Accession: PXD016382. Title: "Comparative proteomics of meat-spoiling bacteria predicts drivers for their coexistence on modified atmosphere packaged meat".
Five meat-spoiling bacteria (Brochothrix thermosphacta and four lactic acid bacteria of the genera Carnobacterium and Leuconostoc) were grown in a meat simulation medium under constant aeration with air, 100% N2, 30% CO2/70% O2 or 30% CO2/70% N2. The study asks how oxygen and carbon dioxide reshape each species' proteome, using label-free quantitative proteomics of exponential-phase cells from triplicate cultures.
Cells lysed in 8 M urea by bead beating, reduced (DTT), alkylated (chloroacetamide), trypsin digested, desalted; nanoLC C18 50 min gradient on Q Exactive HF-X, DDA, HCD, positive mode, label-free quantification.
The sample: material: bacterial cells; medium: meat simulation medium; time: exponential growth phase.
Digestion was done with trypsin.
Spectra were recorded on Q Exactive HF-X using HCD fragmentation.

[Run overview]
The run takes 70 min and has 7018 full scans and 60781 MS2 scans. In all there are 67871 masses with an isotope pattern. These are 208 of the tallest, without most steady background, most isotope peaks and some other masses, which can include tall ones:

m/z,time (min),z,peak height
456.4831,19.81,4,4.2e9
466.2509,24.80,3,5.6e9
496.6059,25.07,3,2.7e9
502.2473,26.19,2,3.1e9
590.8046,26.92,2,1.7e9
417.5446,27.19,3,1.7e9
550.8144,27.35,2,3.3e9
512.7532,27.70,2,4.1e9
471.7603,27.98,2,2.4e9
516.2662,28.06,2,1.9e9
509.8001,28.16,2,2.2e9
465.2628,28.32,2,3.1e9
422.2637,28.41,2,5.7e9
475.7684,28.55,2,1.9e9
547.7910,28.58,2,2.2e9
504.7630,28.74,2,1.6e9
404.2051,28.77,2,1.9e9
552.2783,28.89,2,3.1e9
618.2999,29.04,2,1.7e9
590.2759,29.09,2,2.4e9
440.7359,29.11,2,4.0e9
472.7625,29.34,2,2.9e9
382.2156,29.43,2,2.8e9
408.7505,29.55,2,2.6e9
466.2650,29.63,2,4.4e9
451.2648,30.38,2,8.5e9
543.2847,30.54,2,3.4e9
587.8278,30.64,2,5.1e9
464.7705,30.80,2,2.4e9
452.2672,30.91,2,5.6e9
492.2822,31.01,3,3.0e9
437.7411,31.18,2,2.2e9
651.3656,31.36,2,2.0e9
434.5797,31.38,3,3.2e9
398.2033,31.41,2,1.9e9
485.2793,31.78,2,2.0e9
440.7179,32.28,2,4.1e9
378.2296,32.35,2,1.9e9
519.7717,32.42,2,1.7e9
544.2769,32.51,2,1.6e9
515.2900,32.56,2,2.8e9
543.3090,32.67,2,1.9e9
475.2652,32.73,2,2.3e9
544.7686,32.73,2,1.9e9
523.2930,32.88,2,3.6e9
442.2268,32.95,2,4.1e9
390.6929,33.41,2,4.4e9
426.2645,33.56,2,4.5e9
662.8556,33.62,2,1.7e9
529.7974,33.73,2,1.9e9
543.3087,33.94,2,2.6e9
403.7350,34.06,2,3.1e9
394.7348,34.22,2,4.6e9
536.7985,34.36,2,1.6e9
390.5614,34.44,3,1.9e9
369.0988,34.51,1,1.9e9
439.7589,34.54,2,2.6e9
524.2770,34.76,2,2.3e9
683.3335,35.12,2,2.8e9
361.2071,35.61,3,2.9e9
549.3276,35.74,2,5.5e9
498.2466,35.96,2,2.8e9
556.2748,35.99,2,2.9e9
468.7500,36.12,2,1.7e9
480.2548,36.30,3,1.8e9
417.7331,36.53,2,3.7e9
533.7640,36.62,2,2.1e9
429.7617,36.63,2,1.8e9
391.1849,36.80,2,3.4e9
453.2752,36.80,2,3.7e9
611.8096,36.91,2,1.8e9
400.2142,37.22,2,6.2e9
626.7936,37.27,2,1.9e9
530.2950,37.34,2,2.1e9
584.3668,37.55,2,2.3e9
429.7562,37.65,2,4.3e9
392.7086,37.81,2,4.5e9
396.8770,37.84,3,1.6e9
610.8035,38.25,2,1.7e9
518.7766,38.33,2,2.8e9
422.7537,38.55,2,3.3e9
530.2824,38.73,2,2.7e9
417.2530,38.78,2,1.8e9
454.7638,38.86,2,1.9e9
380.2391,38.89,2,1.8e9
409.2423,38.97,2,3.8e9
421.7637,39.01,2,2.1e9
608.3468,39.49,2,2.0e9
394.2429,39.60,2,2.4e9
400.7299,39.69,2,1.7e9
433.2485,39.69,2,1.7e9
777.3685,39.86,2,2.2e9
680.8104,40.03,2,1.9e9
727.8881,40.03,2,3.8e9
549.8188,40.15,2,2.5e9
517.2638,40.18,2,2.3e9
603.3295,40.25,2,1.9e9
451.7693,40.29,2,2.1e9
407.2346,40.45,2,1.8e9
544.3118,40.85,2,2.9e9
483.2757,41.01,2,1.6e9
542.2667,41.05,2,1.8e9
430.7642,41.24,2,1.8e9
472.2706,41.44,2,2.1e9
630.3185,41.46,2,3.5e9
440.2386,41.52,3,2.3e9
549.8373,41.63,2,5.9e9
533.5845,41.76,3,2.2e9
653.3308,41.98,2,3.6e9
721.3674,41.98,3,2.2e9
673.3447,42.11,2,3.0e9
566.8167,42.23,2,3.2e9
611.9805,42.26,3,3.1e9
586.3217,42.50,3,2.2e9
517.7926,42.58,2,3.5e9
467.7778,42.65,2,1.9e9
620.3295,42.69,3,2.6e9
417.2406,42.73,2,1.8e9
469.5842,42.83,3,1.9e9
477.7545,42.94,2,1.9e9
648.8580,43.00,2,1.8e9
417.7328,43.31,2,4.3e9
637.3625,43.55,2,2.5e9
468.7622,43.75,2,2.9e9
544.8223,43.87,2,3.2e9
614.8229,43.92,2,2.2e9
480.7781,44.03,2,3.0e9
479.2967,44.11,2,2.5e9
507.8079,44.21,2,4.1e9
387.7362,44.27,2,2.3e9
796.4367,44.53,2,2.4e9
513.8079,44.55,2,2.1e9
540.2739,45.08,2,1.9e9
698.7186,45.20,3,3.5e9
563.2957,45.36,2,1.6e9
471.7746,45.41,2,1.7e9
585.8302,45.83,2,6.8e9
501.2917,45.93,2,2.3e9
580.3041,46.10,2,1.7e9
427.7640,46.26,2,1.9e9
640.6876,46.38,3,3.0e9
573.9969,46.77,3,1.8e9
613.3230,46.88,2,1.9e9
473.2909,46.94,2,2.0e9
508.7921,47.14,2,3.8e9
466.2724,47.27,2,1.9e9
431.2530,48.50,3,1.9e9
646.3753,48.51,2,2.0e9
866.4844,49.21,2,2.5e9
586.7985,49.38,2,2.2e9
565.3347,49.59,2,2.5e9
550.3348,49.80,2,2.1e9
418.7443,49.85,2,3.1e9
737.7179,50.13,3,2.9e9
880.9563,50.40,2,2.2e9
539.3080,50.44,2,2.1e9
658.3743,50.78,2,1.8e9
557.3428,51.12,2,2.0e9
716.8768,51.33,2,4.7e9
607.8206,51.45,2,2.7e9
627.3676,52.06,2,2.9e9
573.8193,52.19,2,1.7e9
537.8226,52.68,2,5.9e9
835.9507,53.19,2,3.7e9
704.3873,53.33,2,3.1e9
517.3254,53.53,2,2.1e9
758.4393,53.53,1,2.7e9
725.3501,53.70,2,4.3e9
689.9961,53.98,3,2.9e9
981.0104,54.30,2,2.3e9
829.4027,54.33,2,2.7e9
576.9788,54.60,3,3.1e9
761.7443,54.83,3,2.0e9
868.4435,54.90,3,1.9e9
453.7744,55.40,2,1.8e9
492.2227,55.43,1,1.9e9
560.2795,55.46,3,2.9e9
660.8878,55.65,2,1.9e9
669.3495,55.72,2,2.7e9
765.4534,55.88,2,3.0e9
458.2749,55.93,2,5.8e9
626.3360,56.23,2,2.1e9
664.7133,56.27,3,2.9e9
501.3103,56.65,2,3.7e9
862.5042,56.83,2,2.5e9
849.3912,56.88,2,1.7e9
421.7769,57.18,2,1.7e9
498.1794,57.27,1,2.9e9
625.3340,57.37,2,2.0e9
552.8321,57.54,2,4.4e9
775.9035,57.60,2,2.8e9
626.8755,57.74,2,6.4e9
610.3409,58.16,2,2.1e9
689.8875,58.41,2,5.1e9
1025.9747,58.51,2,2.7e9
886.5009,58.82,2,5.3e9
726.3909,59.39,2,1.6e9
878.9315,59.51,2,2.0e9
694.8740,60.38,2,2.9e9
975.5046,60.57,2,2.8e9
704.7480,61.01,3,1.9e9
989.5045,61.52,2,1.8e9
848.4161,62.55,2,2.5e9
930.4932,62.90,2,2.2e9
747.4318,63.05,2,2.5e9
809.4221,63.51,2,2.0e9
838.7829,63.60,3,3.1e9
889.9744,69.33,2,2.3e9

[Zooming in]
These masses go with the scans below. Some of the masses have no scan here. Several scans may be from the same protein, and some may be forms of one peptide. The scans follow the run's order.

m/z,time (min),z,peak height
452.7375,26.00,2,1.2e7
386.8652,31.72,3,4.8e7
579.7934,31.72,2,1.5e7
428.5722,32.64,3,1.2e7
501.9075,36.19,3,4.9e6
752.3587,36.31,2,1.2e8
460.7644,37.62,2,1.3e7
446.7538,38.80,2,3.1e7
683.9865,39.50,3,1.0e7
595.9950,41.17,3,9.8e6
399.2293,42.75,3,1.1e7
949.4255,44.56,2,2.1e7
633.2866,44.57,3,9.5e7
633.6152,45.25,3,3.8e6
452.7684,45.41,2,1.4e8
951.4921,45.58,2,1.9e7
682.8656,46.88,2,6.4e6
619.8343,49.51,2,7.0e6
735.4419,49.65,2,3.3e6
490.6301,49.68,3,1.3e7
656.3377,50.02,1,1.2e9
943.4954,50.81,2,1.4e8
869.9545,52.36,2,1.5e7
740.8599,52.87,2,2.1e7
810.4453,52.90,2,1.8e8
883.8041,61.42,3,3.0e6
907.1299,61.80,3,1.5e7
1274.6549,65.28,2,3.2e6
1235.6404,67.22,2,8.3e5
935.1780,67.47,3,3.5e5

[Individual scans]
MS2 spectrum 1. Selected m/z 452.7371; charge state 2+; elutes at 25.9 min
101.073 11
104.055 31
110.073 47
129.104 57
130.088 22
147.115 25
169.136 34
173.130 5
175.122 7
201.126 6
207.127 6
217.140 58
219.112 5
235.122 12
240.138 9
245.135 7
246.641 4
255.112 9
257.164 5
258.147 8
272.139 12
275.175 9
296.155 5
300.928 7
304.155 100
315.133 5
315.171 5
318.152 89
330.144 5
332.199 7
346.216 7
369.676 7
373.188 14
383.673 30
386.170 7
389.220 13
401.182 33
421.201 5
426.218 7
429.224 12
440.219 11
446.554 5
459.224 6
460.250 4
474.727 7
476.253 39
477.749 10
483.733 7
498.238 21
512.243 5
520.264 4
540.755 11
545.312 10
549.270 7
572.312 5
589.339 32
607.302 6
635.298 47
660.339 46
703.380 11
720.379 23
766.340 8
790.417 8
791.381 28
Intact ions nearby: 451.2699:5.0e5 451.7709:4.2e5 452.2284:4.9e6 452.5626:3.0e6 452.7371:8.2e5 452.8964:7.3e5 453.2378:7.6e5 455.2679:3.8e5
Top hit: IMDAQAAGK (confidence 0.99)
Source protein: Adenine deaminase (ade, A0AB35G196)
Marked peaks:
y1	147.12
y3	275.18
y4	346.22
y6	545.31
y7	660.34
y8	791.38
b2	245.14
y1-H2O	129.10
y1-NH3	130.09
y3-H2O	257.16
y3-NH3	258.15
a2	217.14
internal DAQ	315.13
internal DAQA	386.17
Imm-Q	101.07
Imm-M	104.06
Likely also present: DREPHMLSGGQK, 3+, precursor 452.23. Ions: b2 272.14, y3 332.20, y4 389.22, b3 401.18, y5 476.25, b4 498.24, y6 589.34, b5 635.30, y7 720.38, b6 766.34

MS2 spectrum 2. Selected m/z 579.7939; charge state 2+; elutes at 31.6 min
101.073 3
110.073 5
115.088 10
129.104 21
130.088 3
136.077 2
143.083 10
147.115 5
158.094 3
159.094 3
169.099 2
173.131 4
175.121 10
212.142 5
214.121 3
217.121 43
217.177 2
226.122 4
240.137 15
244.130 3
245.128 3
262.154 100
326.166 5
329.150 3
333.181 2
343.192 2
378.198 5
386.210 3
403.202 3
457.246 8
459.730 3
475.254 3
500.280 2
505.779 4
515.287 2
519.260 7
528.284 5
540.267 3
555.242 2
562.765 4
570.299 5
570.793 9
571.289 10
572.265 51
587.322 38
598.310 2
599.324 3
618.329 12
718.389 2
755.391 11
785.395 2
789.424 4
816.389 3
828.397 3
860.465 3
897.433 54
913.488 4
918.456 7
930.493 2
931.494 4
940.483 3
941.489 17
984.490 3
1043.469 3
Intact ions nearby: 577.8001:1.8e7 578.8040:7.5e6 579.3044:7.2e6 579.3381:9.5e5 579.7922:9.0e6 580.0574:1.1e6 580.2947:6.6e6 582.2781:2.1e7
Top hit: WRNDPIDSR (confidence 0.98)
Source protein: NAD-dependent succinate-semialdehyde dehydrogenase (KIJ07_03395, A0ABS7V272)
Marked peaks:
y1	175.12
y2	262.15
y5	587.32
y7	816.39
b2	343.19
b4	572.27
b7	897.43
y1-NH3	158.09
y2-NH3	245.13
y5-NH3	570.30
b2-NH3	326.17
b4-NH3	555.24
prec-H2O++	570.79
Imm-W	159.09

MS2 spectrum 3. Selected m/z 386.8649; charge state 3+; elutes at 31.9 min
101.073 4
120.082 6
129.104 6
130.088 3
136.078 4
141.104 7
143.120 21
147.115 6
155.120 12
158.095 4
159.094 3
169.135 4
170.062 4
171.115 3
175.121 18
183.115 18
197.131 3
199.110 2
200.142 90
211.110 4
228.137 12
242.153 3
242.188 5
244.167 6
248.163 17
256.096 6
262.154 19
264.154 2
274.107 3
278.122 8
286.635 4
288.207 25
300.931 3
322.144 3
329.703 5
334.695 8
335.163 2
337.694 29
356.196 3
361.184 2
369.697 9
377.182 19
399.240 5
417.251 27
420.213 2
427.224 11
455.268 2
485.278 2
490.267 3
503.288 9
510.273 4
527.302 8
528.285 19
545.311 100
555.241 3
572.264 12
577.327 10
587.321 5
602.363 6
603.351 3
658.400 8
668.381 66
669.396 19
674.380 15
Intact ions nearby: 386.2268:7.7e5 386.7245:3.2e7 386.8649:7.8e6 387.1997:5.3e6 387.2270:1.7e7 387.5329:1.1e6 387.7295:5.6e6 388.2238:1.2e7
The same neutral mass as scan 2, in a different charge state and at about the same time. Shared peaks include scan 2's b4, y1, y2 and y5.
Top hit: WRNDPIDSR (confidence 0.90)
Source protein: NAD-dependent succinate-semialdehyde dehydrogenase (KIJ07_03395, A0ABS7V272)
Marked peaks:
y1	175.12
y2	262.15
y3	377.18
y4	490.27
y5	587.32
b4	572.26
b4++	286.64
b5++	335.16
y1-NH3	158.10
b4-NH3	555.24
b4-NH3++	278.12
Imm-W	159.09

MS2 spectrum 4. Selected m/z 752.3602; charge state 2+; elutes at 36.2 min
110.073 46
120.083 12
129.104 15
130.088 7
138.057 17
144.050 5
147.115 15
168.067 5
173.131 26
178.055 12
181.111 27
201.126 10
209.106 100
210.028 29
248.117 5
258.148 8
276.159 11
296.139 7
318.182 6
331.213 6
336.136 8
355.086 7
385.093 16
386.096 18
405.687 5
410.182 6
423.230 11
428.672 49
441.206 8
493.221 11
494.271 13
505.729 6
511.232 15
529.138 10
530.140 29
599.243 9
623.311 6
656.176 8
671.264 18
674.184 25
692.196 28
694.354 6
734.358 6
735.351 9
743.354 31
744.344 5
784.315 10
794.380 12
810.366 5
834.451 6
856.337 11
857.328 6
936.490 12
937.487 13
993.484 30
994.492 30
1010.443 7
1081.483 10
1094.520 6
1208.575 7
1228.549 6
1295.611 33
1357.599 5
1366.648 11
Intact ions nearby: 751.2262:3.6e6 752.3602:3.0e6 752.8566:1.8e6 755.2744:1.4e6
Top hit: HASNTPMAAEAFEK (confidence 0.99)
Source protein: NAD-dependent succinate-semialdehyde dehydrogenase (KIJ07_03395, A0ABS7V272)
Marked peaks:
y1	147.12
y2	276.16
y3	423.23
y4	494.27
y5	623.31
y6	694.35
y9	993.48
y11	1208.58
y12	1295.61
y13	1366.65
b2	209.11
b3	296.14
b4	410.18
b5	511.23
b8	810.37
b8++	405.69
b9++	441.21
b10	1010.44
b10++	505.73
b11	1081.48
b12	1228.55
b13	1357.60
y1-H2O	129.10
y1-NH3	130.09
y2-H2O	258.15
b5-H2O	493.22
a2	181.11
prec-H2O++	743.35
Imm-H	110.07
Imm-F	120.08
y9 isotope	994.49

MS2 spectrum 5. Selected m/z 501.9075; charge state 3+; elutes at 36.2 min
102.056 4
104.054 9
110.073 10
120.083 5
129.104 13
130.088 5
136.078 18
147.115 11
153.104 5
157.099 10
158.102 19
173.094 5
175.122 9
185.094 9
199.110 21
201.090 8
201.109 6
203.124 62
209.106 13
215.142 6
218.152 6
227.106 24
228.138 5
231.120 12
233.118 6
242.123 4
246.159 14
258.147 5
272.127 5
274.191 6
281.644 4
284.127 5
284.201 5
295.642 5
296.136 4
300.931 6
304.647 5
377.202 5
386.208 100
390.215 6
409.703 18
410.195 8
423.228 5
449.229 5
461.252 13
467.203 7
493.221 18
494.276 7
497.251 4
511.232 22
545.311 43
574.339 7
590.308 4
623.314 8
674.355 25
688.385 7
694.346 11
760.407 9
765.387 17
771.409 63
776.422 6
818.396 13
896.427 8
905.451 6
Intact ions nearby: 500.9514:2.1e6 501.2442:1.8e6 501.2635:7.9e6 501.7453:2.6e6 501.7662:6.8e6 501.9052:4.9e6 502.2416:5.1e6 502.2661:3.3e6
The same neutral mass as scan 4, in a different charge state and at about the same time. Recurring here: scan 4's b2, b3, b5, y1, y3, y5 and y6.
Top hit: HASNTPMAAEAFEK (confidence 0.99)
Source protein: NAD-dependent succinate-semialdehyde dehydrogenase (KIJ07_03395, A0ABS7V272)
Marked peaks:
y1	147.12
y3	423.23
y5	623.31
y6	694.35
y7	765.39
y8	896.43
y9++	497.25
b2	209.11
b3	296.14
b5	511.23
b6++	304.65
y1-H2O	129.10
y1-NH3	130.09
y2-H2O	258.15
b5-H2O	493.22
b6-H2O++	295.64
Imm-E	102.06
Imm-M	104.05
Imm-H	110.07
Imm-F	120.08
Likely also present: EALNLATNR, 2+, precursor 501.28. Ions: y1 175.12, b2 201.09, y3 390.22, y4 461.25, y5 574.34, y6 688.39

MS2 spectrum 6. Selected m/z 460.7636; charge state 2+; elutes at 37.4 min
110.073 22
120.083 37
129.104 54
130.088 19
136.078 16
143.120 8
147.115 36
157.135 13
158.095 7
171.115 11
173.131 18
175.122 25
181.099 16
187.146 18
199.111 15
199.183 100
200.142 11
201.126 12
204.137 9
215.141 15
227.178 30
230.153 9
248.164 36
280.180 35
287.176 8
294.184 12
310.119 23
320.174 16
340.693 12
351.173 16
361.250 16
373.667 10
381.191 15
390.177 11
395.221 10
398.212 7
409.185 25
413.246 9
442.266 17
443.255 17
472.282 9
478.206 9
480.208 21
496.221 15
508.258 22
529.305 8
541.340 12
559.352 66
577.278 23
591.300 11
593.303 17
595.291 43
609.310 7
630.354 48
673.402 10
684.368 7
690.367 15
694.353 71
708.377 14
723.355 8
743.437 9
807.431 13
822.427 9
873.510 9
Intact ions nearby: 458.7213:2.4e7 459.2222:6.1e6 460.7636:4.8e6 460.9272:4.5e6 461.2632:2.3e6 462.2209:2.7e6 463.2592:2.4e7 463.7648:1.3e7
Top hit: ILTIEM(ox)GK (confidence 0.99)
Source protein: NAD-dependent succinate-semialdehyde dehydrogenase (KIJ07_03395, A0ABS7V272)
Marked peaks:
y1	147.12
y2	204.14
y3	351.17
y5	593.30
y6	694.35
y7	807.43
b2	227.18
y1-H2O	129.10
y1-NH3	130.09
y3-CH4SO	287.18
y5-CH4SO	529.31
y6-CH4SO	630.35
y7-CH4SO	743.44
y7-H2O++	395.22
a2	199.18
internal IEM(ox)	390.18
Likely also present: VGDHVSINPTITK, 3+, precursor 460.93. Ions: y2 248.16, y3 361.25, b4 409.19, b5 508.26, y5 559.35, b6 595.29, b7 708.38, y8 873.51

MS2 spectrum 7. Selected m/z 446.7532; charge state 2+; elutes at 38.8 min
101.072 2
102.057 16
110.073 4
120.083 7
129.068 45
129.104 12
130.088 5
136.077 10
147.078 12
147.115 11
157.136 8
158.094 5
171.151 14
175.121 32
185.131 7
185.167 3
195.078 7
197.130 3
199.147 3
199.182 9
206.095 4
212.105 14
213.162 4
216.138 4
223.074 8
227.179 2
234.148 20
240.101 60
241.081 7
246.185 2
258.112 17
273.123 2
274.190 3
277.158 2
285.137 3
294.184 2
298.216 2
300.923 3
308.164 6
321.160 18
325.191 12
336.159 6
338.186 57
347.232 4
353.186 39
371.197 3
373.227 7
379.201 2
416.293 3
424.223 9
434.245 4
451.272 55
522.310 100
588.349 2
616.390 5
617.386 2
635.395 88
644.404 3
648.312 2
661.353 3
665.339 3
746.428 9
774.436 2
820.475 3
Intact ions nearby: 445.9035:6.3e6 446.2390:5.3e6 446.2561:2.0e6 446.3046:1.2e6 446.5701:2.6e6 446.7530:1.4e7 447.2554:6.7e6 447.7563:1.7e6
Top hit: EQLAIYR (confidence 0.95)
Source protein: Adenine deaminase (ade, A0AB35G196)
Marked peaks:
y1	175.12
y2	338.19
y3	451.27
y4	522.31
y5	635.40
b2	258.11
b3	371.20
y1-NH3	158.09
y2-NH3	321.16
y3-NH3	434.25
y6-NH3	746.43
b2-H2O	240.10
b3-H2O	353.19
b4-H2O	424.22
a1	102.06
internal LA-CO	157.14
internal LA	185.13
internal IY	277.16
internal LAI	298.22
Imm-Q	101.07
Imm-Y	136.08

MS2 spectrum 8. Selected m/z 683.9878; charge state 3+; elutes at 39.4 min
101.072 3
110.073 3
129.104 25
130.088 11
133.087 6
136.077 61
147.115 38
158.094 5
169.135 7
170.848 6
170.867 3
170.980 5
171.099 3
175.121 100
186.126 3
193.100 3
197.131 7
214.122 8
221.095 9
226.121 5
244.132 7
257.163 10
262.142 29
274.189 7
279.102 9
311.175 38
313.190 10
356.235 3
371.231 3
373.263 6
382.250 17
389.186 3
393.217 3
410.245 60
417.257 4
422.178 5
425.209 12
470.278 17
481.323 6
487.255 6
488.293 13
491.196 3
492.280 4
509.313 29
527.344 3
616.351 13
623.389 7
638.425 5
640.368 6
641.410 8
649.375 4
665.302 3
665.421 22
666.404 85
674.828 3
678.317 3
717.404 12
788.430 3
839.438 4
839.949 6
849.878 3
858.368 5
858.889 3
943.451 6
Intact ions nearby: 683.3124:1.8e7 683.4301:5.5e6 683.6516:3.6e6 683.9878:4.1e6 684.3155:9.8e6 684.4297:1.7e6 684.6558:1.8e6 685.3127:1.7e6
Top hit: YGIDTDHESENATQALER at M+1 (confidence 0.80); else something unlisted (confidence 0.20)
Source protein: Adenine deaminase (ade, A0AB35G196), if the peptide is right
Marked peaks:
y1	175.12
y3	417.26
y4	488.29
y5	616.35
y6	717.40
y7	788.43
y17++	943.45
b2	221.10
y1-NH3	158.09
y4-H2O	470.28
y15-NH3++	849.88
a2	193.10
internal QAL	313.19
Imm-Q	101.07
Imm-H	110.07
Imm-Y	136.08

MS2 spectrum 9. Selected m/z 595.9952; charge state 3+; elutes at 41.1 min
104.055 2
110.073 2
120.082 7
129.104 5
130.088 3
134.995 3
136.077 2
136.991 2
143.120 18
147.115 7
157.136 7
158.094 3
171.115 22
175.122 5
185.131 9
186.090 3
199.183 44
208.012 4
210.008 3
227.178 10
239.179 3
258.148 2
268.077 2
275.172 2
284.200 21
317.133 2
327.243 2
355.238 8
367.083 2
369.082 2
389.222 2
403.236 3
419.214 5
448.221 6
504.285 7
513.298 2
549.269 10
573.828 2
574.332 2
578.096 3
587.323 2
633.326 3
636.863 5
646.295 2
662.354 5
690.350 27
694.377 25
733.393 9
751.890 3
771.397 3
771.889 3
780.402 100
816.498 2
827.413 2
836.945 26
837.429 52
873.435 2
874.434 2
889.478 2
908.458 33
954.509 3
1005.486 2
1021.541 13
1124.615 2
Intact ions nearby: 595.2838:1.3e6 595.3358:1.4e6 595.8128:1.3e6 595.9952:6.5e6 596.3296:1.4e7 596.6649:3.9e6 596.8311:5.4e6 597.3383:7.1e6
Top hit: IIGDDRVQGVALTGSER (confidence 0.99)
Source protein: NAD-dependent succinate-semialdehyde dehydrogenase (KIJ07_03395, A0ABS7V272)
Marked peaks:
y1	175.12
y4	448.22
y5	549.27
y6	662.35
y7	733.39
y9	889.48
y12++	636.86
y13++	694.38
y14++	751.89
y15++	780.40
y16++	836.95
b2	227.18
b3	284.20
b9	954.51
b11	1124.62
y1-NH3	158.09
y15-H2O++	771.40
y15-NH3++	771.89
a2	199.18
internal AL-CO	157.14
internal AL	185.13
internal QG	186.09
Likely also present: AVIAFGETQQK, 2+, precursor 596.33. Ions: y1 147.12, b2 171.12, y2 275.17, b4 355.24, y3 403.24, y4 504.29, y5 633.33, y6 690.35, y8 908.46, y9 1021.54

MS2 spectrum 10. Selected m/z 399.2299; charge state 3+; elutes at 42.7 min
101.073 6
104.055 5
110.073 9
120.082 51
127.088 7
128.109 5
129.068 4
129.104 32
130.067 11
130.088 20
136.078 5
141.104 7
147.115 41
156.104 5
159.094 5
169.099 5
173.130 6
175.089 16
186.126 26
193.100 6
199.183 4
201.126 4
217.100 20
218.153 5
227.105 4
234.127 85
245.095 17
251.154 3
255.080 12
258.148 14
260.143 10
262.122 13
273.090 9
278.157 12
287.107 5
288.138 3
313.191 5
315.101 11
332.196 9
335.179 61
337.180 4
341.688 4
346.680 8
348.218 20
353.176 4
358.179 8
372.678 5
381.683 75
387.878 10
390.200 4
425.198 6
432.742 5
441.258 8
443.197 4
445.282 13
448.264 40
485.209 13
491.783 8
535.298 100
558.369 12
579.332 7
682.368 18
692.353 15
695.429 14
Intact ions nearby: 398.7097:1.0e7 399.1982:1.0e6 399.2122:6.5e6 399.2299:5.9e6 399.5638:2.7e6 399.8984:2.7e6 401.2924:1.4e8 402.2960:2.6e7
Top hit: NVTWHIINAK (confidence 0.99)
Source protein: Adenine deaminase (ade, A0AB35G196)
Marked peaks:
y1	147.12
y2	218.15
y3	332.20
y4	445.28
y5	558.37
y6	695.43
y6++	348.22
y7++	441.26
y8++	491.78
b7++	432.74
y1-H2O	129.10
y1-NH3	130.09
y2-NH3	201.13
a2	186.13
internal TWH	425.20
Imm-H	110.07
Imm-W	159.09
Likely also present: NFSLGMK, 2+, precursor 398.71. Ions: b2 262.12, y2 278.16, y3 335.18, y4 448.26, y5 535.30, y6 682.37

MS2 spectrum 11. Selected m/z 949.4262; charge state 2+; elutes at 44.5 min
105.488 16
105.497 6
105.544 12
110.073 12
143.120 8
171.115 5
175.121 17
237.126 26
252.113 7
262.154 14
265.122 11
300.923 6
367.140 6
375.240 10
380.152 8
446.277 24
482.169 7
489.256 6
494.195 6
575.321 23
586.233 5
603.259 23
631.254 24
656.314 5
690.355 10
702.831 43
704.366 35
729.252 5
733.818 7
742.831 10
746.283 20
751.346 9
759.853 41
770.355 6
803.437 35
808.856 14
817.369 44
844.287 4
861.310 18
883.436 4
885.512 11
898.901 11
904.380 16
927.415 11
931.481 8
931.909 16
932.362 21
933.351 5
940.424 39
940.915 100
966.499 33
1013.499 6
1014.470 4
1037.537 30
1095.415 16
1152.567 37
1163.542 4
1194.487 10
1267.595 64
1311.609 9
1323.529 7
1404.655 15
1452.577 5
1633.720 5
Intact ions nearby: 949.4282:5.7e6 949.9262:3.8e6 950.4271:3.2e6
Top hit: TYDNHDDAYVEEALSR (confidence 0.99)
Source protein: NAD-dependent succinate-semialdehyde dehydrogenase (KIJ07_03395, A0ABS7V272)
Marked peaks:
y1	175.12
y2	262.15
y3	375.24
y4	446.28
y5	575.32
y6	704.37
y7	803.44
y8	966.50
y9	1037.54
y10	1152.57
y11	1267.60
y12	1404.66
y12++	702.83
y13++	759.85
y14	1633.72
y14++	817.37
y15++	898.90
b2	265.12
b3	380.15
b4	494.20
b5	631.25
b6	746.28
b7	861.31
b9	1095.42
b10	1194.49
b11	1323.53
b12	1452.58
y13-NH3++	751.35
y14-NH3++	808.86
b6-NH3	729.25
b7-NH3	844.29
a2	237.13
a5	603.26
prec-H2O++	940.42
prec-NH3++	940.92
internal NH	252.11
internal DNH	367.14
internal DNHD	482.17
Imm-H	110.07

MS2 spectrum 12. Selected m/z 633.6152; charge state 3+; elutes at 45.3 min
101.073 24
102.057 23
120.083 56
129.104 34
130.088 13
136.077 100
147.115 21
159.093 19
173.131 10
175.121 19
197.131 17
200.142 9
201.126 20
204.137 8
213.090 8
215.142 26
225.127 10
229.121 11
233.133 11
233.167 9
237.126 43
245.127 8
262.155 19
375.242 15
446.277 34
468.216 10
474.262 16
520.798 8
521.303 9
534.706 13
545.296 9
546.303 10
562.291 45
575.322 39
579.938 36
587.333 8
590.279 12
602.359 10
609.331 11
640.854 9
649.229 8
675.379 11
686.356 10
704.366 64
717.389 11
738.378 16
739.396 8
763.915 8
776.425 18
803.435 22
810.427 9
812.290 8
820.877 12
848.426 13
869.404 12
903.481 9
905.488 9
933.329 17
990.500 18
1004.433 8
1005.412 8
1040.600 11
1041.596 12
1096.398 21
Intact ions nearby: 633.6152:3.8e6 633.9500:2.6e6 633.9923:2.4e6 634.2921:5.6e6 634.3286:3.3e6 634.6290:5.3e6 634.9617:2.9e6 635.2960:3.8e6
Relative to scan 11, this peptide measures about 0.99 Da heavier. Shared peaks include scan 11's y1, y2, y3, y4, y5, y6 and y7. Shifted by that mass: scan 11's b9 to 1096.40.
Top hit: TYDN(deam)HDDAYVEEALSR (confidence 0.90)
Source protein: NAD-dependent succinate-semialdehyde dehydrogenase (KIJ07_03395, A0ABS7V272)
Marked peaks:
y1	175.12
y2	262.16
y3	375.24
y4	446.28
y5	575.32
y6	704.37
y7	803.44
b8	933.33
b9	1096.40
y2-NH3	245.13
y6-H2O	686.36
a2	237.13
Imm-E	102.06
Imm-Y	136.08

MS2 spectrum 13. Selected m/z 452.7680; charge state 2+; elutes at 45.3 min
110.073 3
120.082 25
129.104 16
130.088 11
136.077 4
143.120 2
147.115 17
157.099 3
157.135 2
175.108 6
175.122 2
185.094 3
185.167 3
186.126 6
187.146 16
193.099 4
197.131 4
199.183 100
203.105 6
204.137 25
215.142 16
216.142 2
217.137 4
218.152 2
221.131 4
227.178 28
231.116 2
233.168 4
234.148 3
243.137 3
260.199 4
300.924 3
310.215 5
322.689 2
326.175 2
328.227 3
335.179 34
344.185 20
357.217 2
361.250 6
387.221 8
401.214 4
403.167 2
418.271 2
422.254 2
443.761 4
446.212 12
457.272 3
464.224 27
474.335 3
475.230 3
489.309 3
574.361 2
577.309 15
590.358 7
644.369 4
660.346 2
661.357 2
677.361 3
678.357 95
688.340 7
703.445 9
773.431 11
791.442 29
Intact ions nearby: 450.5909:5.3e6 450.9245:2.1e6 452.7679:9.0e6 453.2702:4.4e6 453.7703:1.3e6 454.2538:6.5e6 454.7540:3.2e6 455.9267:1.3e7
Against scan 6, the neutral mass is about 15.99 Da lighter. Shared peaks include that scan's b2, y1 and y2. Shifted by that mass: scan 6's y3 to 335.18, y5 to 577.31, y6 to 678.36, y7 to 791.44.
Top hit: ILTIEMGK (confidence 0.99)
Source protein: NAD-dependent succinate-semialdehyde dehydrogenase (KIJ07_03395, A0ABS7V272)
Marked peaks:
y1	147.12
y2	204.14
y3	335.18
y4	464.22
y5	577.31
y6	678.36
y7	791.44
b2	227.18
b3	328.23
y1-H2O	129.10
y1-NH3	130.09
y2-H2O	186.13
y4-H2O	446.21
y6-H2O	660.35
y7-H2O	773.43
y7-H2O++	387.22
b3-H2O	310.22
a2	199.18
prec-H2O++	443.76
internal LT-CO	187.15
internal LT-H2O	197.13
internal LT	215.14
internal IE	243.14
internal TIE-H2O	326.18
internal TIE	344.19
internal LTIE	457.27
internal TIEM	475.23
Likely also present: TTLTAAISK, 2+, precursor 453.27. Ions: b2 203.11, y2 234.15, y4 418.27, y5 489.31, y6 590.36, y7 703.45

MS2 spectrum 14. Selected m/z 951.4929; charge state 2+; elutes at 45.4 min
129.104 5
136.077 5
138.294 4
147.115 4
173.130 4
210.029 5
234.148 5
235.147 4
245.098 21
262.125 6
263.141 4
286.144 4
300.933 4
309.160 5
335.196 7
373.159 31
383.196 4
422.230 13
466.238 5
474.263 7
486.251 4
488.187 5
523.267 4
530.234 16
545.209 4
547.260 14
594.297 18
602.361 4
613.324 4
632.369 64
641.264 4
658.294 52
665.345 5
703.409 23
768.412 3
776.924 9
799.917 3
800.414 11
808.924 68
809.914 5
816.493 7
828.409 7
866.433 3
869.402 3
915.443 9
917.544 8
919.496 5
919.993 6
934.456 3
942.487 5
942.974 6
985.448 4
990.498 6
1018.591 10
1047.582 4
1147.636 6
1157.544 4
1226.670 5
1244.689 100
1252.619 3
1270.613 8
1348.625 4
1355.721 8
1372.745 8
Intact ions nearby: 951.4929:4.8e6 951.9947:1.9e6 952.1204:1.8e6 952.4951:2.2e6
Top hit: LGDPM(ox)QPETTLAPLSTSK (confidence 0.99)
Source protein: NAD-dependent succinate-semialdehyde dehydrogenase (KIJ07_03395, A0ABS7V272)
Marked peaks:
y1	147.12
y2	234.15
y3	335.20
y4	422.23
y6	632.37
y7	703.41
y8	816.49
y9	917.54
y10	1018.59
y11	1147.64
y12	1244.69
y13	1372.75
y15++	808.92
y16++	866.43
b3	286.14
b4	383.20
b5	530.23
b6	658.29
b9	985.45
b12	1270.61
y1-H2O	129.10
y12-H2O	1226.67
y13-NH3	1355.72
y15-CH4SO++	776.92
y15-H2O++	799.92
y15-NH3++	800.41
b5-CH4SO	466.24
b6-CH4SO	594.30
b6-NH3	641.26
prec-CH4SO++	919.50
prec-H2O++	942.49
prec-NH3++	942.97
internal PM(ox)	245.10
internal PM(ox)Q	373.16
internal DPM(ox)Q	488.19
internal PETTLA	613.32
prec-CH4SO++ isotope	919.99

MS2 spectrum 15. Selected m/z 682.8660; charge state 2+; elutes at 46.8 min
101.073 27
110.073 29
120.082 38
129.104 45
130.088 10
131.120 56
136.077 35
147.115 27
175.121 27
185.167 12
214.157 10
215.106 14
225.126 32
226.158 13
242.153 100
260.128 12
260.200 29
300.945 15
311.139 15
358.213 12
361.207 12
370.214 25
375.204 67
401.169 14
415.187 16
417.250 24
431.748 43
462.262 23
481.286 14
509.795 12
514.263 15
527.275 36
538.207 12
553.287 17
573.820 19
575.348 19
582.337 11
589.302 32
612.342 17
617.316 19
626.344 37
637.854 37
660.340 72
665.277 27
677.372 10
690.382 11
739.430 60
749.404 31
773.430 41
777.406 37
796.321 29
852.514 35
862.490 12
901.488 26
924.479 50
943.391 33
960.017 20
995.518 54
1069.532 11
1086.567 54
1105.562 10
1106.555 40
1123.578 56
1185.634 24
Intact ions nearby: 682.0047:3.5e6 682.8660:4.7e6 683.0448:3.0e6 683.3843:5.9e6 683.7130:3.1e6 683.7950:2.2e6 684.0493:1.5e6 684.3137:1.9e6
Top hit: LQQAFSDISDIK (confidence 0.99)
Source protein: Adenine deaminase (ade, A0AB35G196)
Marked peaks:
y1	147.12
y2	260.20
y4	462.26
y5	575.35
y6	690.38
y7	777.41
y8	924.48
y9	995.52
y10	1123.58
b2	242.15
b3	370.21
y1-H2O	129.10
y1-NH3	130.09
y10-H2O	1105.56
y10-NH3	1106.56
y10-H2O++	553.29
y11-H2O++	617.32
b2-NH3	225.13
a2	214.16
Imm-Q	101.07
Imm-F	120.08
Likely also present: KPDLSAHLVGQQIAGDLER, 3+, precursor 683.04. Ions: y1 175.12, b2 226.16, y3 417.25, y5 589.30, b6 612.34, y6 660.34, b7 749.40, y7 773.43, b8 862.49, y8 901.49, y10 1086.57, y11 1185.63

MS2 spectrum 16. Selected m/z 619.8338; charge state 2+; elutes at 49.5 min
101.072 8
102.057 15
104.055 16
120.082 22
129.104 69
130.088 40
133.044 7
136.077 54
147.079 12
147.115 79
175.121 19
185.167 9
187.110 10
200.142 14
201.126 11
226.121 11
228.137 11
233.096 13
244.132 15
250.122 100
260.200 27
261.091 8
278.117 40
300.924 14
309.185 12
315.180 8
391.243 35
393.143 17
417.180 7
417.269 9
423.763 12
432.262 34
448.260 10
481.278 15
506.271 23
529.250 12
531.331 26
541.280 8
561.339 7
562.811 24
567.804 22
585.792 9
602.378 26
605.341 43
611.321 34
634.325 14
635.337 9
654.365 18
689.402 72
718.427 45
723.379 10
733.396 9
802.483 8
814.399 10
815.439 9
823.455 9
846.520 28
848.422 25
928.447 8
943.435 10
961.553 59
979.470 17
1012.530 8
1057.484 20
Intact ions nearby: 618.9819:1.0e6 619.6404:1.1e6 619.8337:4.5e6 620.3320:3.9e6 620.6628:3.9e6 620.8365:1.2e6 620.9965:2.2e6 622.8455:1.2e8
Top hit: NYDKIVDMLK (confidence 0.99)
Source protein: NAD-dependent succinate-semialdehyde dehydrogenase (KIJ07_03395, A0ABS7V272)
Marked peaks:
y1	147.12
y2	260.20
y3	391.24
y4	506.27
y5	605.34
y6	718.43
y7	846.52
y7++	423.76
y8	961.55
y8++	481.28
y9++	562.81
b2	278.12
b3	393.14
b5	634.33
b6	733.40
b7	848.42
b8	979.47
y1-H2O	129.10
y1-NH3	130.09
b2-NH3	261.09
a2	250.12
prec-NH3++	611.32
internal DK	244.13
Imm-M	104.06
Imm-Y	136.08

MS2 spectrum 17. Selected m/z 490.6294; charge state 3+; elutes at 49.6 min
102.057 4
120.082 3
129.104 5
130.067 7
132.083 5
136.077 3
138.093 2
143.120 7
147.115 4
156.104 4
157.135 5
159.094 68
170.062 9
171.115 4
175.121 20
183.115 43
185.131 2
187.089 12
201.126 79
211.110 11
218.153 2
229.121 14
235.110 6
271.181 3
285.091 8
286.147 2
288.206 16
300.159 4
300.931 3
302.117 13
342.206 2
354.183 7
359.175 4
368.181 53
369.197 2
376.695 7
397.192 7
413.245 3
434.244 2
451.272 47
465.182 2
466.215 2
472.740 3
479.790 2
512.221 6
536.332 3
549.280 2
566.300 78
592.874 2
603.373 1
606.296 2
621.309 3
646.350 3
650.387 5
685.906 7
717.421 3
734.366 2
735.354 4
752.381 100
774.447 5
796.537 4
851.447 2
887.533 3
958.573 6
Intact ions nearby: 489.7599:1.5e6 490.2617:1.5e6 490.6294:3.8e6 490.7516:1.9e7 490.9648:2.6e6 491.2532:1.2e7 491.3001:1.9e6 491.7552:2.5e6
Top hit: VADLIALKADELAK (confidence 0.99)
Source protein: NAD-dependent succinate-semialdehyde dehydrogenase (KIJ07_03395, A0ABS7V272)
Marked peaks:
y1	147.12
y2	218.15
y6	646.35
y7	774.45
y8	887.53
y9	958.57
y9++	479.79
y10++	536.33
y11++	592.87
y12++	650.39
y13++	685.91
b2	171.12
b3	286.15
y1-H2O	129.10
y2-NH3	201.13
a2	143.12
Imm-E	102.06
Likely also present: EVWDYIR, 2+, precursor 490.75. Ions: y1 175.12, b2 229.12, y2 288.21, y3 451.27, y4 566.30, y5 752.38, y6 851.45

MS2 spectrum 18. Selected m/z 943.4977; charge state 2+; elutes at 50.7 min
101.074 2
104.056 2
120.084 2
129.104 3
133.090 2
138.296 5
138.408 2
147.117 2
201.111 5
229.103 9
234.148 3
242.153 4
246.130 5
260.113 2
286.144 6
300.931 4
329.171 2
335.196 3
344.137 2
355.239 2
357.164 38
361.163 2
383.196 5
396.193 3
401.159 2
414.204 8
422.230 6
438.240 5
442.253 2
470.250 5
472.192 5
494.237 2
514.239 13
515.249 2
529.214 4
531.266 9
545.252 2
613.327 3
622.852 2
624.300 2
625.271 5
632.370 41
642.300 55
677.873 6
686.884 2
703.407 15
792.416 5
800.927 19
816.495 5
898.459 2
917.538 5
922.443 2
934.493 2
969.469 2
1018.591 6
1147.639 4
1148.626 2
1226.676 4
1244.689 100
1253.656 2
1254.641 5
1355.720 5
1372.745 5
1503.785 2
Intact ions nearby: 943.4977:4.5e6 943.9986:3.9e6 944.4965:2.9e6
Against scan 14, the neutral mass is about 15.99 Da lighter. Shared peaks include scan 14's y6, y7, y8, y9, y10, y11, y12 and y13. Shifted by that mass, divided by the ion's charge: that scan's b5 to 514.24, b6 to 642.30, y15++ to 800.93.
Top hit: LGDPMQPETTLAPLSTSK (confidence 0.99)
Source protein: NAD-dependent succinate-semialdehyde dehydrogenase (KIJ07_03395, A0ABS7V272)
Marked peaks:
y1	147.12
y2	234.15
y3	335.20
y4	422.23
y6	632.37
y7	703.41
y8	816.50
y9	917.54
y10	1018.59
y11	1147.64
y12	1244.69
y12++	622.85
y13	1372.75
y13++	686.88
y14	1503.79
y15++	800.93
b3	286.14
b4	383.20
b5	514.24
b6	642.30
y1-H2O	129.10
y12-H2O	1226.68
y13-NH3	1355.72
y13-H2O++	677.87
y15-NH3++	792.42
b6-NH3	625.27
prec-H2O++	934.49
internal PM	229.10
internal PMQ	357.16
internal DPMQ	472.19
internal PETTLA	613.33
Imm-M	104.06

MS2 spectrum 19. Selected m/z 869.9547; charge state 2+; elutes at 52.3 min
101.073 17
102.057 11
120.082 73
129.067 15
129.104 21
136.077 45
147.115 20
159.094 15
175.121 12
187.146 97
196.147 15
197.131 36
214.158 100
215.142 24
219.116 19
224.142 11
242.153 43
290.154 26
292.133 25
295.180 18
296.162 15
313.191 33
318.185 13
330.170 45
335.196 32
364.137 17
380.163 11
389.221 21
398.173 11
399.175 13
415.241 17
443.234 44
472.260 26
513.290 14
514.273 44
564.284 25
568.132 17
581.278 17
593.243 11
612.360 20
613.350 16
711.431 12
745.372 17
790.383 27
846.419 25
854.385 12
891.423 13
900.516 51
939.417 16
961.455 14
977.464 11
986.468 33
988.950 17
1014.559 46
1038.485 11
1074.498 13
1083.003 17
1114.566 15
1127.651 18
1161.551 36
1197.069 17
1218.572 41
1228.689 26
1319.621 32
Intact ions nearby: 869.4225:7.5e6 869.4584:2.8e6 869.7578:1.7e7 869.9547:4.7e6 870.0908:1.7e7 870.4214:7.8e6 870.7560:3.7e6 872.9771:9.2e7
Top hit: MSYQTINPLTDEVVK at M+1 (confidence 0.90)
Source protein: NAD-dependent succinate-semialdehyde dehydrogenase (KIJ07_03395, A0ABS7V272)
Marked peaks:
y1	147.12
y8	900.52
y9	1014.56
y10	1127.65
y11	1228.69
y1-H2O	129.10
b3-H2O	364.14
b5-H2O	593.24
Imm-Q	101.07
Imm-E	102.06
Imm-Y	136.08

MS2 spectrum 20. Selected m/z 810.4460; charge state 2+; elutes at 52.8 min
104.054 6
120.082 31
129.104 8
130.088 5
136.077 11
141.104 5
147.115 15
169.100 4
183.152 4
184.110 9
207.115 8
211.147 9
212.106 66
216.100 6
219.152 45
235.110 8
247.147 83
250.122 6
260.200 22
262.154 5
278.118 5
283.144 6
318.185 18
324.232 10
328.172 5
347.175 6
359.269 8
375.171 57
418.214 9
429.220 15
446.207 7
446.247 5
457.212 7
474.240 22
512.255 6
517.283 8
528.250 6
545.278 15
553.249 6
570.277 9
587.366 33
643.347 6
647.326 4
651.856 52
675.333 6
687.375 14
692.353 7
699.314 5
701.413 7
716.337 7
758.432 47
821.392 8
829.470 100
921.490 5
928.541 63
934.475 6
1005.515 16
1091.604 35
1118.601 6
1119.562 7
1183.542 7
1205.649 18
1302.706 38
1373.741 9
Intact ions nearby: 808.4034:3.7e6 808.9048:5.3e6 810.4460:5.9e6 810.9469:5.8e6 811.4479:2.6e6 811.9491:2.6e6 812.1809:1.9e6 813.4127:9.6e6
Top hit: VFAPNYVAGNPMVLK (confidence 0.99)
Source protein: NAD-dependent succinate-semialdehyde dehydrogenase (KIJ07_03395, A0ABS7V272)
Marked peaks:
y1	147.12
y2	260.20
y3	359.27
y5	587.37
y6	701.41
y7	758.43
y8	829.47
y9	928.54
y10	1091.60
y11	1205.65
y12	1302.71
y12++	651.86
y13	1373.74
y13++	687.38
b2	247.15
b3	318.19
b6	692.35
y1-H2O	129.10
y1-NH3	130.09
y12-NH3++	643.35
b5-NH3	512.26
a2	219.15
internal AP-CO	141.10
internal AP	169.10
internal PN-CO	184.11
internal PN	212.11
internal NY-CO	250.12
internal NY	278.12
internal APN	283.14
internal PMV	328.17
internal PNY	375.17
internal APNY	446.21
internal PNYV	474.24
internal PNYVA	545.28
Imm-M	104.05
Imm-F	120.08
Imm-Y	136.08

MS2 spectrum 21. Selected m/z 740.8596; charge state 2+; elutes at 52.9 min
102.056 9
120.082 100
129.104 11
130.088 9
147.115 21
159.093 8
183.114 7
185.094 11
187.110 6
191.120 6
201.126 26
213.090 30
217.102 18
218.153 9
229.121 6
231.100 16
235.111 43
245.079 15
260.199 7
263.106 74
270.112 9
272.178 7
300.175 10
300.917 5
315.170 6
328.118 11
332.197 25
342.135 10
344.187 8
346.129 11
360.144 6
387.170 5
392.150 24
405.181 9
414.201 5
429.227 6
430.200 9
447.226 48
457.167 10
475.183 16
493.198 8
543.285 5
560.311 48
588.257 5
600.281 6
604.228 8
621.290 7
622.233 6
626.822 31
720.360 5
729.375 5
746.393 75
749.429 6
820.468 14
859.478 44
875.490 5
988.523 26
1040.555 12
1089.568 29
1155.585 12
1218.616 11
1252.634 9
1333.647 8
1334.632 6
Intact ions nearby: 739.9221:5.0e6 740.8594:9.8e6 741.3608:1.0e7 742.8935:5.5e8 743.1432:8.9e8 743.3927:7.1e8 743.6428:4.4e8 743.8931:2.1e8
Top hit: FDETELWIDNAK (confidence 0.99)
Source protein: Adenine deaminase (ade, A0AB35G196)
Marked peaks:
y1	147.12
y2	218.15
y3	332.20
y4	447.23
y5	560.31
y6	746.39
y7	859.48
y8	988.52
y9	1089.57
y10	1218.62
y11	1333.65
b2	263.11
b3	392.15
b4	493.20
y1-H2O	129.10
y1-NH3	130.09
y2-NH3	201.13
y3-NH3	315.17
y4-NH3	430.20
y5-NH3	543.29
b5-H2O	604.23
a2	235.11
internal ET-H2O	213.09
internal ID	229.12
internal ET	231.10
internal DE	245.08
internal LW-CO	272.18
internal LW	300.18
internal DET-H2O	328.12
internal ETE-H2O	342.14
internal TEL	344.19
internal DET	346.13
internal ETE	360.14
internal IDNA	414.20
Imm-E	102.06
Imm-F	120.08
Imm-W	159.09

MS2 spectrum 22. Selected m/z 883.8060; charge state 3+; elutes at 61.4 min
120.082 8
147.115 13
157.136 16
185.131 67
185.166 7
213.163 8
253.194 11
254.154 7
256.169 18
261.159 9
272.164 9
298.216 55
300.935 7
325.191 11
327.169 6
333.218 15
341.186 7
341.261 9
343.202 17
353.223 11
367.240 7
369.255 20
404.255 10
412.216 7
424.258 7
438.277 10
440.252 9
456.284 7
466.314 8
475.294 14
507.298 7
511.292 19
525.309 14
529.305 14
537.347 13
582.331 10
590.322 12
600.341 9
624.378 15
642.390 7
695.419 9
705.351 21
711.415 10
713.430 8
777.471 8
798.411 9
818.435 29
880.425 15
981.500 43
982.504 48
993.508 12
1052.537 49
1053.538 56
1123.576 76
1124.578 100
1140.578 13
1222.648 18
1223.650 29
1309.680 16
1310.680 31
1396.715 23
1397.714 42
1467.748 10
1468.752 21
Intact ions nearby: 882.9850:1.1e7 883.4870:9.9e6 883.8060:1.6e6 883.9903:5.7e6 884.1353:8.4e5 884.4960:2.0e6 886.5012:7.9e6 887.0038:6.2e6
Top hit: IVQEAGLPDGSLTNLFINYDQVNK at M+1 (confidence 0.90)
Source protein: NAD-dependent succinate-semialdehyde dehydrogenase (KIJ07_03395, A0ABS7V272)
Marked peaks:
y1	147.12
y2	261.16
y7	880.43
y8	993.51
y9	1140.58
y12	1468.75
b2	213.16
b7	711.42
y3-NH3	343.20
y9-NH3	1123.58
a2	185.17
Imm-F	120.08
y9-NH3 isotope	1124.58

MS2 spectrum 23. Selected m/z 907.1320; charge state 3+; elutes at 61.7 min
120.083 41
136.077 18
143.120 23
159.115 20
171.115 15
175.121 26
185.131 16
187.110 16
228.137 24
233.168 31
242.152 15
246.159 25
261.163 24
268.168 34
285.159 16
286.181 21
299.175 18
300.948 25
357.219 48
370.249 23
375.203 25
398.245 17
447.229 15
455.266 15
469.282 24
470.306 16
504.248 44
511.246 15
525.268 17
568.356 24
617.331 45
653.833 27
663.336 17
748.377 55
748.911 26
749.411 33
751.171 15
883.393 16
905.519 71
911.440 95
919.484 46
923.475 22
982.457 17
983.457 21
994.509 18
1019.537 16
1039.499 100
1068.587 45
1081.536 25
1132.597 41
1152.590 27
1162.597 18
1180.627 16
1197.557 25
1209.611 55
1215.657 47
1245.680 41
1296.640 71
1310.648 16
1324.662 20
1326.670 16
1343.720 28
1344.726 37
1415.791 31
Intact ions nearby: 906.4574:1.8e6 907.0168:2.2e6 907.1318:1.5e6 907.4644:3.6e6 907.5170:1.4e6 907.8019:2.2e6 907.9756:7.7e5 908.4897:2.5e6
Top hit: IFADPHEIASVSGVSGIQYMLEEAR (confidence 0.99)
Source protein: Adenine deaminase (ade, A0AB35G196)
Marked peaks:
y1	175.12
y2	246.16
y3	375.20
y4	504.25
y5	617.33
y6	748.38
y7	911.44
y8	1039.50
y9	1152.59
y10	1209.61
y11	1296.64
b2	261.16
b4	447.23
b8	923.48
b9	994.51
b10	1081.54
b11	1180.63
b13	1324.66
y8-H2O++	511.25
b6-H2O	663.34
b11-H2O	1162.60
b13-H2O++	653.83
a2	233.17
internal GI-CO	143.12
internal SV-CO	159.12
internal GI	171.12
internal IA	185.13
internal SV	187.11
internal IQ	242.15
internal GIQ	299.18
internal VSGI	357.22
Imm-F	120.08
Imm-Y	136.08

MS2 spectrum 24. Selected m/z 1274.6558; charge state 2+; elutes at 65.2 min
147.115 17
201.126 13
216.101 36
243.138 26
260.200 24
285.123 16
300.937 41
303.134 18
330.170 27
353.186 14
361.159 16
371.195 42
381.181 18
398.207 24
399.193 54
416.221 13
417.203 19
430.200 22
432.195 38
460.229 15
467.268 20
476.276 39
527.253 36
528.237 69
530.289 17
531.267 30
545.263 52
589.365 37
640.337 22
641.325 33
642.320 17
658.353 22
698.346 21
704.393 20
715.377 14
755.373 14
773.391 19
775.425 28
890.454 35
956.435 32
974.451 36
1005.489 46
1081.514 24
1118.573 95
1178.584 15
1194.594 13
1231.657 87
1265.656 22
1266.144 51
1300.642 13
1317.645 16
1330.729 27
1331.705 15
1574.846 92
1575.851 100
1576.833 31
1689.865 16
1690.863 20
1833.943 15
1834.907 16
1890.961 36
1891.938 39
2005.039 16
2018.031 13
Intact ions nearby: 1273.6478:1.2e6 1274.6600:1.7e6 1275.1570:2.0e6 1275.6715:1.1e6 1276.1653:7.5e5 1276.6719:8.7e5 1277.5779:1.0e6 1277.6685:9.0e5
Top hit: QSSLELGGSDPFVILDDADLSEIK (confidence 0.99)
Source protein: NAD-dependent succinate-semialdehyde dehydrogenase (KIJ07_03395, A0ABS7V272)
Marked peaks:
y1	147.12
y2	260.20
y4	476.28
y5	589.37
y6	704.39
y7	775.43
y8	890.45
y9	1005.49
y10	1118.57
y11	1231.66
y12	1330.73
y14	1574.85
y15	1689.87
y17	1833.94
y18	1890.96
b2	216.10
b3	303.13
b4	416.22
b5	545.26
b6	658.35
b7	715.38
b10	974.45
b13	1317.65
b3-H2O	285.12
b4-H2O	398.21
b4-NH3	399.19
b5-H2O	527.25
b5-NH3	528.24
b6-H2O	640.34
b6-NH3	641.33
b7-NH3	698.35
b8-NH3	755.37
b10-H2O	956.44
b13-NH3	1300.64
prec-H2O++	1265.66
prec-NH3++	1266.14
internal SL	201.13
internal LE	243.14
internal SLE	330.17
internal SSLE	417.20
y14 isotope	1575.85
y15 isotope	1690.86

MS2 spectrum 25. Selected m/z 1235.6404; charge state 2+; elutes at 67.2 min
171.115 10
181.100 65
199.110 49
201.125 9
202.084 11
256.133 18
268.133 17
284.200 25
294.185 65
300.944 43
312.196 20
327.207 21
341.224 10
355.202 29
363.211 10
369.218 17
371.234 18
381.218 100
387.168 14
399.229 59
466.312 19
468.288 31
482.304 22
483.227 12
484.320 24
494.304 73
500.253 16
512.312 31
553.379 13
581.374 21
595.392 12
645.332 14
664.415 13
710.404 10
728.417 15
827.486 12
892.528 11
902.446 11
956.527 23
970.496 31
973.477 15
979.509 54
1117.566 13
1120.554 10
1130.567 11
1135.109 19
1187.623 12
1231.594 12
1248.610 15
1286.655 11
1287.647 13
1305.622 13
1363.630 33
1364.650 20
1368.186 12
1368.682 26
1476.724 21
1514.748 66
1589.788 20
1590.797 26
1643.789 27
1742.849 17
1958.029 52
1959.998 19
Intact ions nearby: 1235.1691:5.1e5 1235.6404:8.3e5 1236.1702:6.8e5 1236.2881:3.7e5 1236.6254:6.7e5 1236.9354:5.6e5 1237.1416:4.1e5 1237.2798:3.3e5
Top hit: PTGVLLM(ox)VEPWNFPYYQIMR (confidence 0.99)
Source protein: NAD-dependent succinate-semialdehyde dehydrogenase (KIJ07_03395, A0ABS7V272)
Marked peaks:
y7	970.50
y8	1117.57
y11	1514.75
y12	1643.79
y13	1742.85
b2	199.11
b3	256.13
b4	355.20
b5	468.29
b6	581.37
b7	728.42
b8	827.49
b9	956.53
b2-H2O	181.10
b7-CH4SO	664.42
b7-H2O	710.40
b9-CH4SO	892.53
a2	171.12
a4	327.21
a6	553.38
internal TGVL	371.23

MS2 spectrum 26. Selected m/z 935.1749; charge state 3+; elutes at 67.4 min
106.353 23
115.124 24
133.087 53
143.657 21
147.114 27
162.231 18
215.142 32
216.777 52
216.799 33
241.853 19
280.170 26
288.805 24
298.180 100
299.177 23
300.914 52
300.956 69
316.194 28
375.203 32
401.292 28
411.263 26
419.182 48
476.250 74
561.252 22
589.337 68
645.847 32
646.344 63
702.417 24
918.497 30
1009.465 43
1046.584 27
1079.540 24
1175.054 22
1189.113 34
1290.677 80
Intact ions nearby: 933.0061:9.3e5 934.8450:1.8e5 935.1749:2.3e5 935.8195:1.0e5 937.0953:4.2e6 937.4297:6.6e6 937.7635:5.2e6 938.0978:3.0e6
Top hit: ITTLPLAIGGLMSDQPFQDTILTNNK at M+2 (confidence 0.85); else ITTLPLAIGGLMSDQ(deam)PFQDTILTNNK at M+1 (confidence 0.05)
The 1 Da shift has two readings: isotope or deamidation.
Source protein: Adenine deaminase (ade, A0AB35G196)
Marked peaks for the first candidate:
y1	147.11
y3	375.20
y4	476.25
y5	589.34
y6	702.42
y8	918.50
y11	1290.68
y11++	645.85
b2	215.14
b3	316.19
b3-H2O	298.18
b4-H2O	411.26
internal AIGG	299.18
y11++ isotope	646.34

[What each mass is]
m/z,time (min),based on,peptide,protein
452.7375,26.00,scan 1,IMDAQAAGK,ade
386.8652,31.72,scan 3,WRNDPIDSR,NAD-dependent succinate-semialdehyde dehydrogenase (A0ABS7V272)
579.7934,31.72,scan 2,WRNDPIDSR,NAD-dependent succinate-semialdehyde dehydrogenase (A0ABS7V272)
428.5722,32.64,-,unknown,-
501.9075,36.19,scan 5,HASNTPMAAEAFEK,NAD-dependent succinate-semialdehyde dehydrogenase (A0ABS7V272)
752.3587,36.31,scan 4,HASNTPMAAEAFEK,NAD-dependent succinate-semialdehyde dehydrogenase (A0ABS7V272)
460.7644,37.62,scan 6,ILTIEM(ox)GK,NAD-dependent succinate-semialdehyde dehydrogenase (A0ABS7V272)
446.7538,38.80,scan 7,EQLAIYR,ade
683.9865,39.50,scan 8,YGIDTDHESENATQALER at M+1 (uncertain),"ade, if the peptide is right"
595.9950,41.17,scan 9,IIGDDRVQGVALTGSER,NAD-dependent succinate-semialdehyde dehydrogenase (A0ABS7V272)
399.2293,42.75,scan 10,NVTWHIINAK,ade
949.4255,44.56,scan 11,TYDNHDDAYVEEALSR,NAD-dependent succinate-semialdehyde dehydrogenase (A0ABS7V272)
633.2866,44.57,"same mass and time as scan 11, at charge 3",TYDNHDDAYVEEALSR,NAD-dependent succinate-semialdehyde dehydrogenase (A0ABS7V272)
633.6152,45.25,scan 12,TYDN(deam)HDDAYVEEALSR,NAD-dependent succinate-semialdehyde dehydrogenase (A0ABS7V272)
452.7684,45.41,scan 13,ILTIEMGK,NAD-dependent succinate-semialdehyde dehydrogenase (A0ABS7V272)
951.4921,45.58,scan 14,LGDPM(ox)QPETTLAPLSTSK,NAD-dependent succinate-semialdehyde dehydrogenase (A0ABS7V272)
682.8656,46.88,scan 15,LQQAFSDISDIK,ade
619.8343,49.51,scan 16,NYDKIVDMLK,NAD-dependent succinate-semialdehyde dehydrogenase (A0ABS7V272)
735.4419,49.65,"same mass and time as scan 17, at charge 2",VADLIALKADELAK,NAD-dependent succinate-semialdehyde dehydrogenase (A0ABS7V272)
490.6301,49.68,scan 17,VADLIALKADELAK,NAD-dependent succinate-semialdehyde dehydrogenase (A0ABS7V272)
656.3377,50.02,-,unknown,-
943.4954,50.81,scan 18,LGDPMQPETTLAPLSTSK,NAD-dependent succinate-semialdehyde dehydrogenase (A0ABS7V272)
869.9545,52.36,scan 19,MSYQTINPLTDEVVK at M+1,NAD-dependent succinate-semialdehyde dehydrogenase (A0ABS7V272)
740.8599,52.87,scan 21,FDETELWIDNAK,ade
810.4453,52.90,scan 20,VFAPNYVAGNPMVLK,NAD-dependent succinate-semialdehyde dehydrogenase (A0ABS7V272)
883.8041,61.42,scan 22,IVQEAGLPDGSLTNLFINYDQVNK at M+1,NAD-dependent succinate-semialdehyde dehydrogenase (A0ABS7V272)
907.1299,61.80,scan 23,IFADPHEIASVSGVSGIQYMLEEAR,ade
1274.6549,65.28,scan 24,QSSLELGGSDPFVILDDADLSEIK,NAD-dependent succinate-semialdehyde dehydrogenase (A0ABS7V272)
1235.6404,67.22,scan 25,PTGVLLM(ox)VEPWNFPYYQIMR,NAD-dependent succinate-semialdehyde dehydrogenase (A0ABS7V272)
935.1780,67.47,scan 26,ITTLPLAIGGLMSDQPFQDTILTNNK at M+2,ade

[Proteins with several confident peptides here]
- Scans 1, 7, 10, 15, 21, 23 and 26: 7 peptides of Adenine deaminase (ade, A0AB35G196). These scans cover residues 4-13, 22-33, 89-113, 176-184, 196-202 and 476-513 of its 551 residues. Scan 8 may belong here too.
- Scans 2, 3, 4, 5, 6, 9, 11, 12, 13, 14, 16, 17, 18, 19, 20, 22, 24 and 25: 13 peptides of NAD-dependent succinate-semialdehyde dehydrogenase (KIJ07_03395, A0ABS7V272). These scans cover residues 1-31, 39-47, 54-75, 120-209, 224-247, 274-283 and 291-308 of its 468 residues.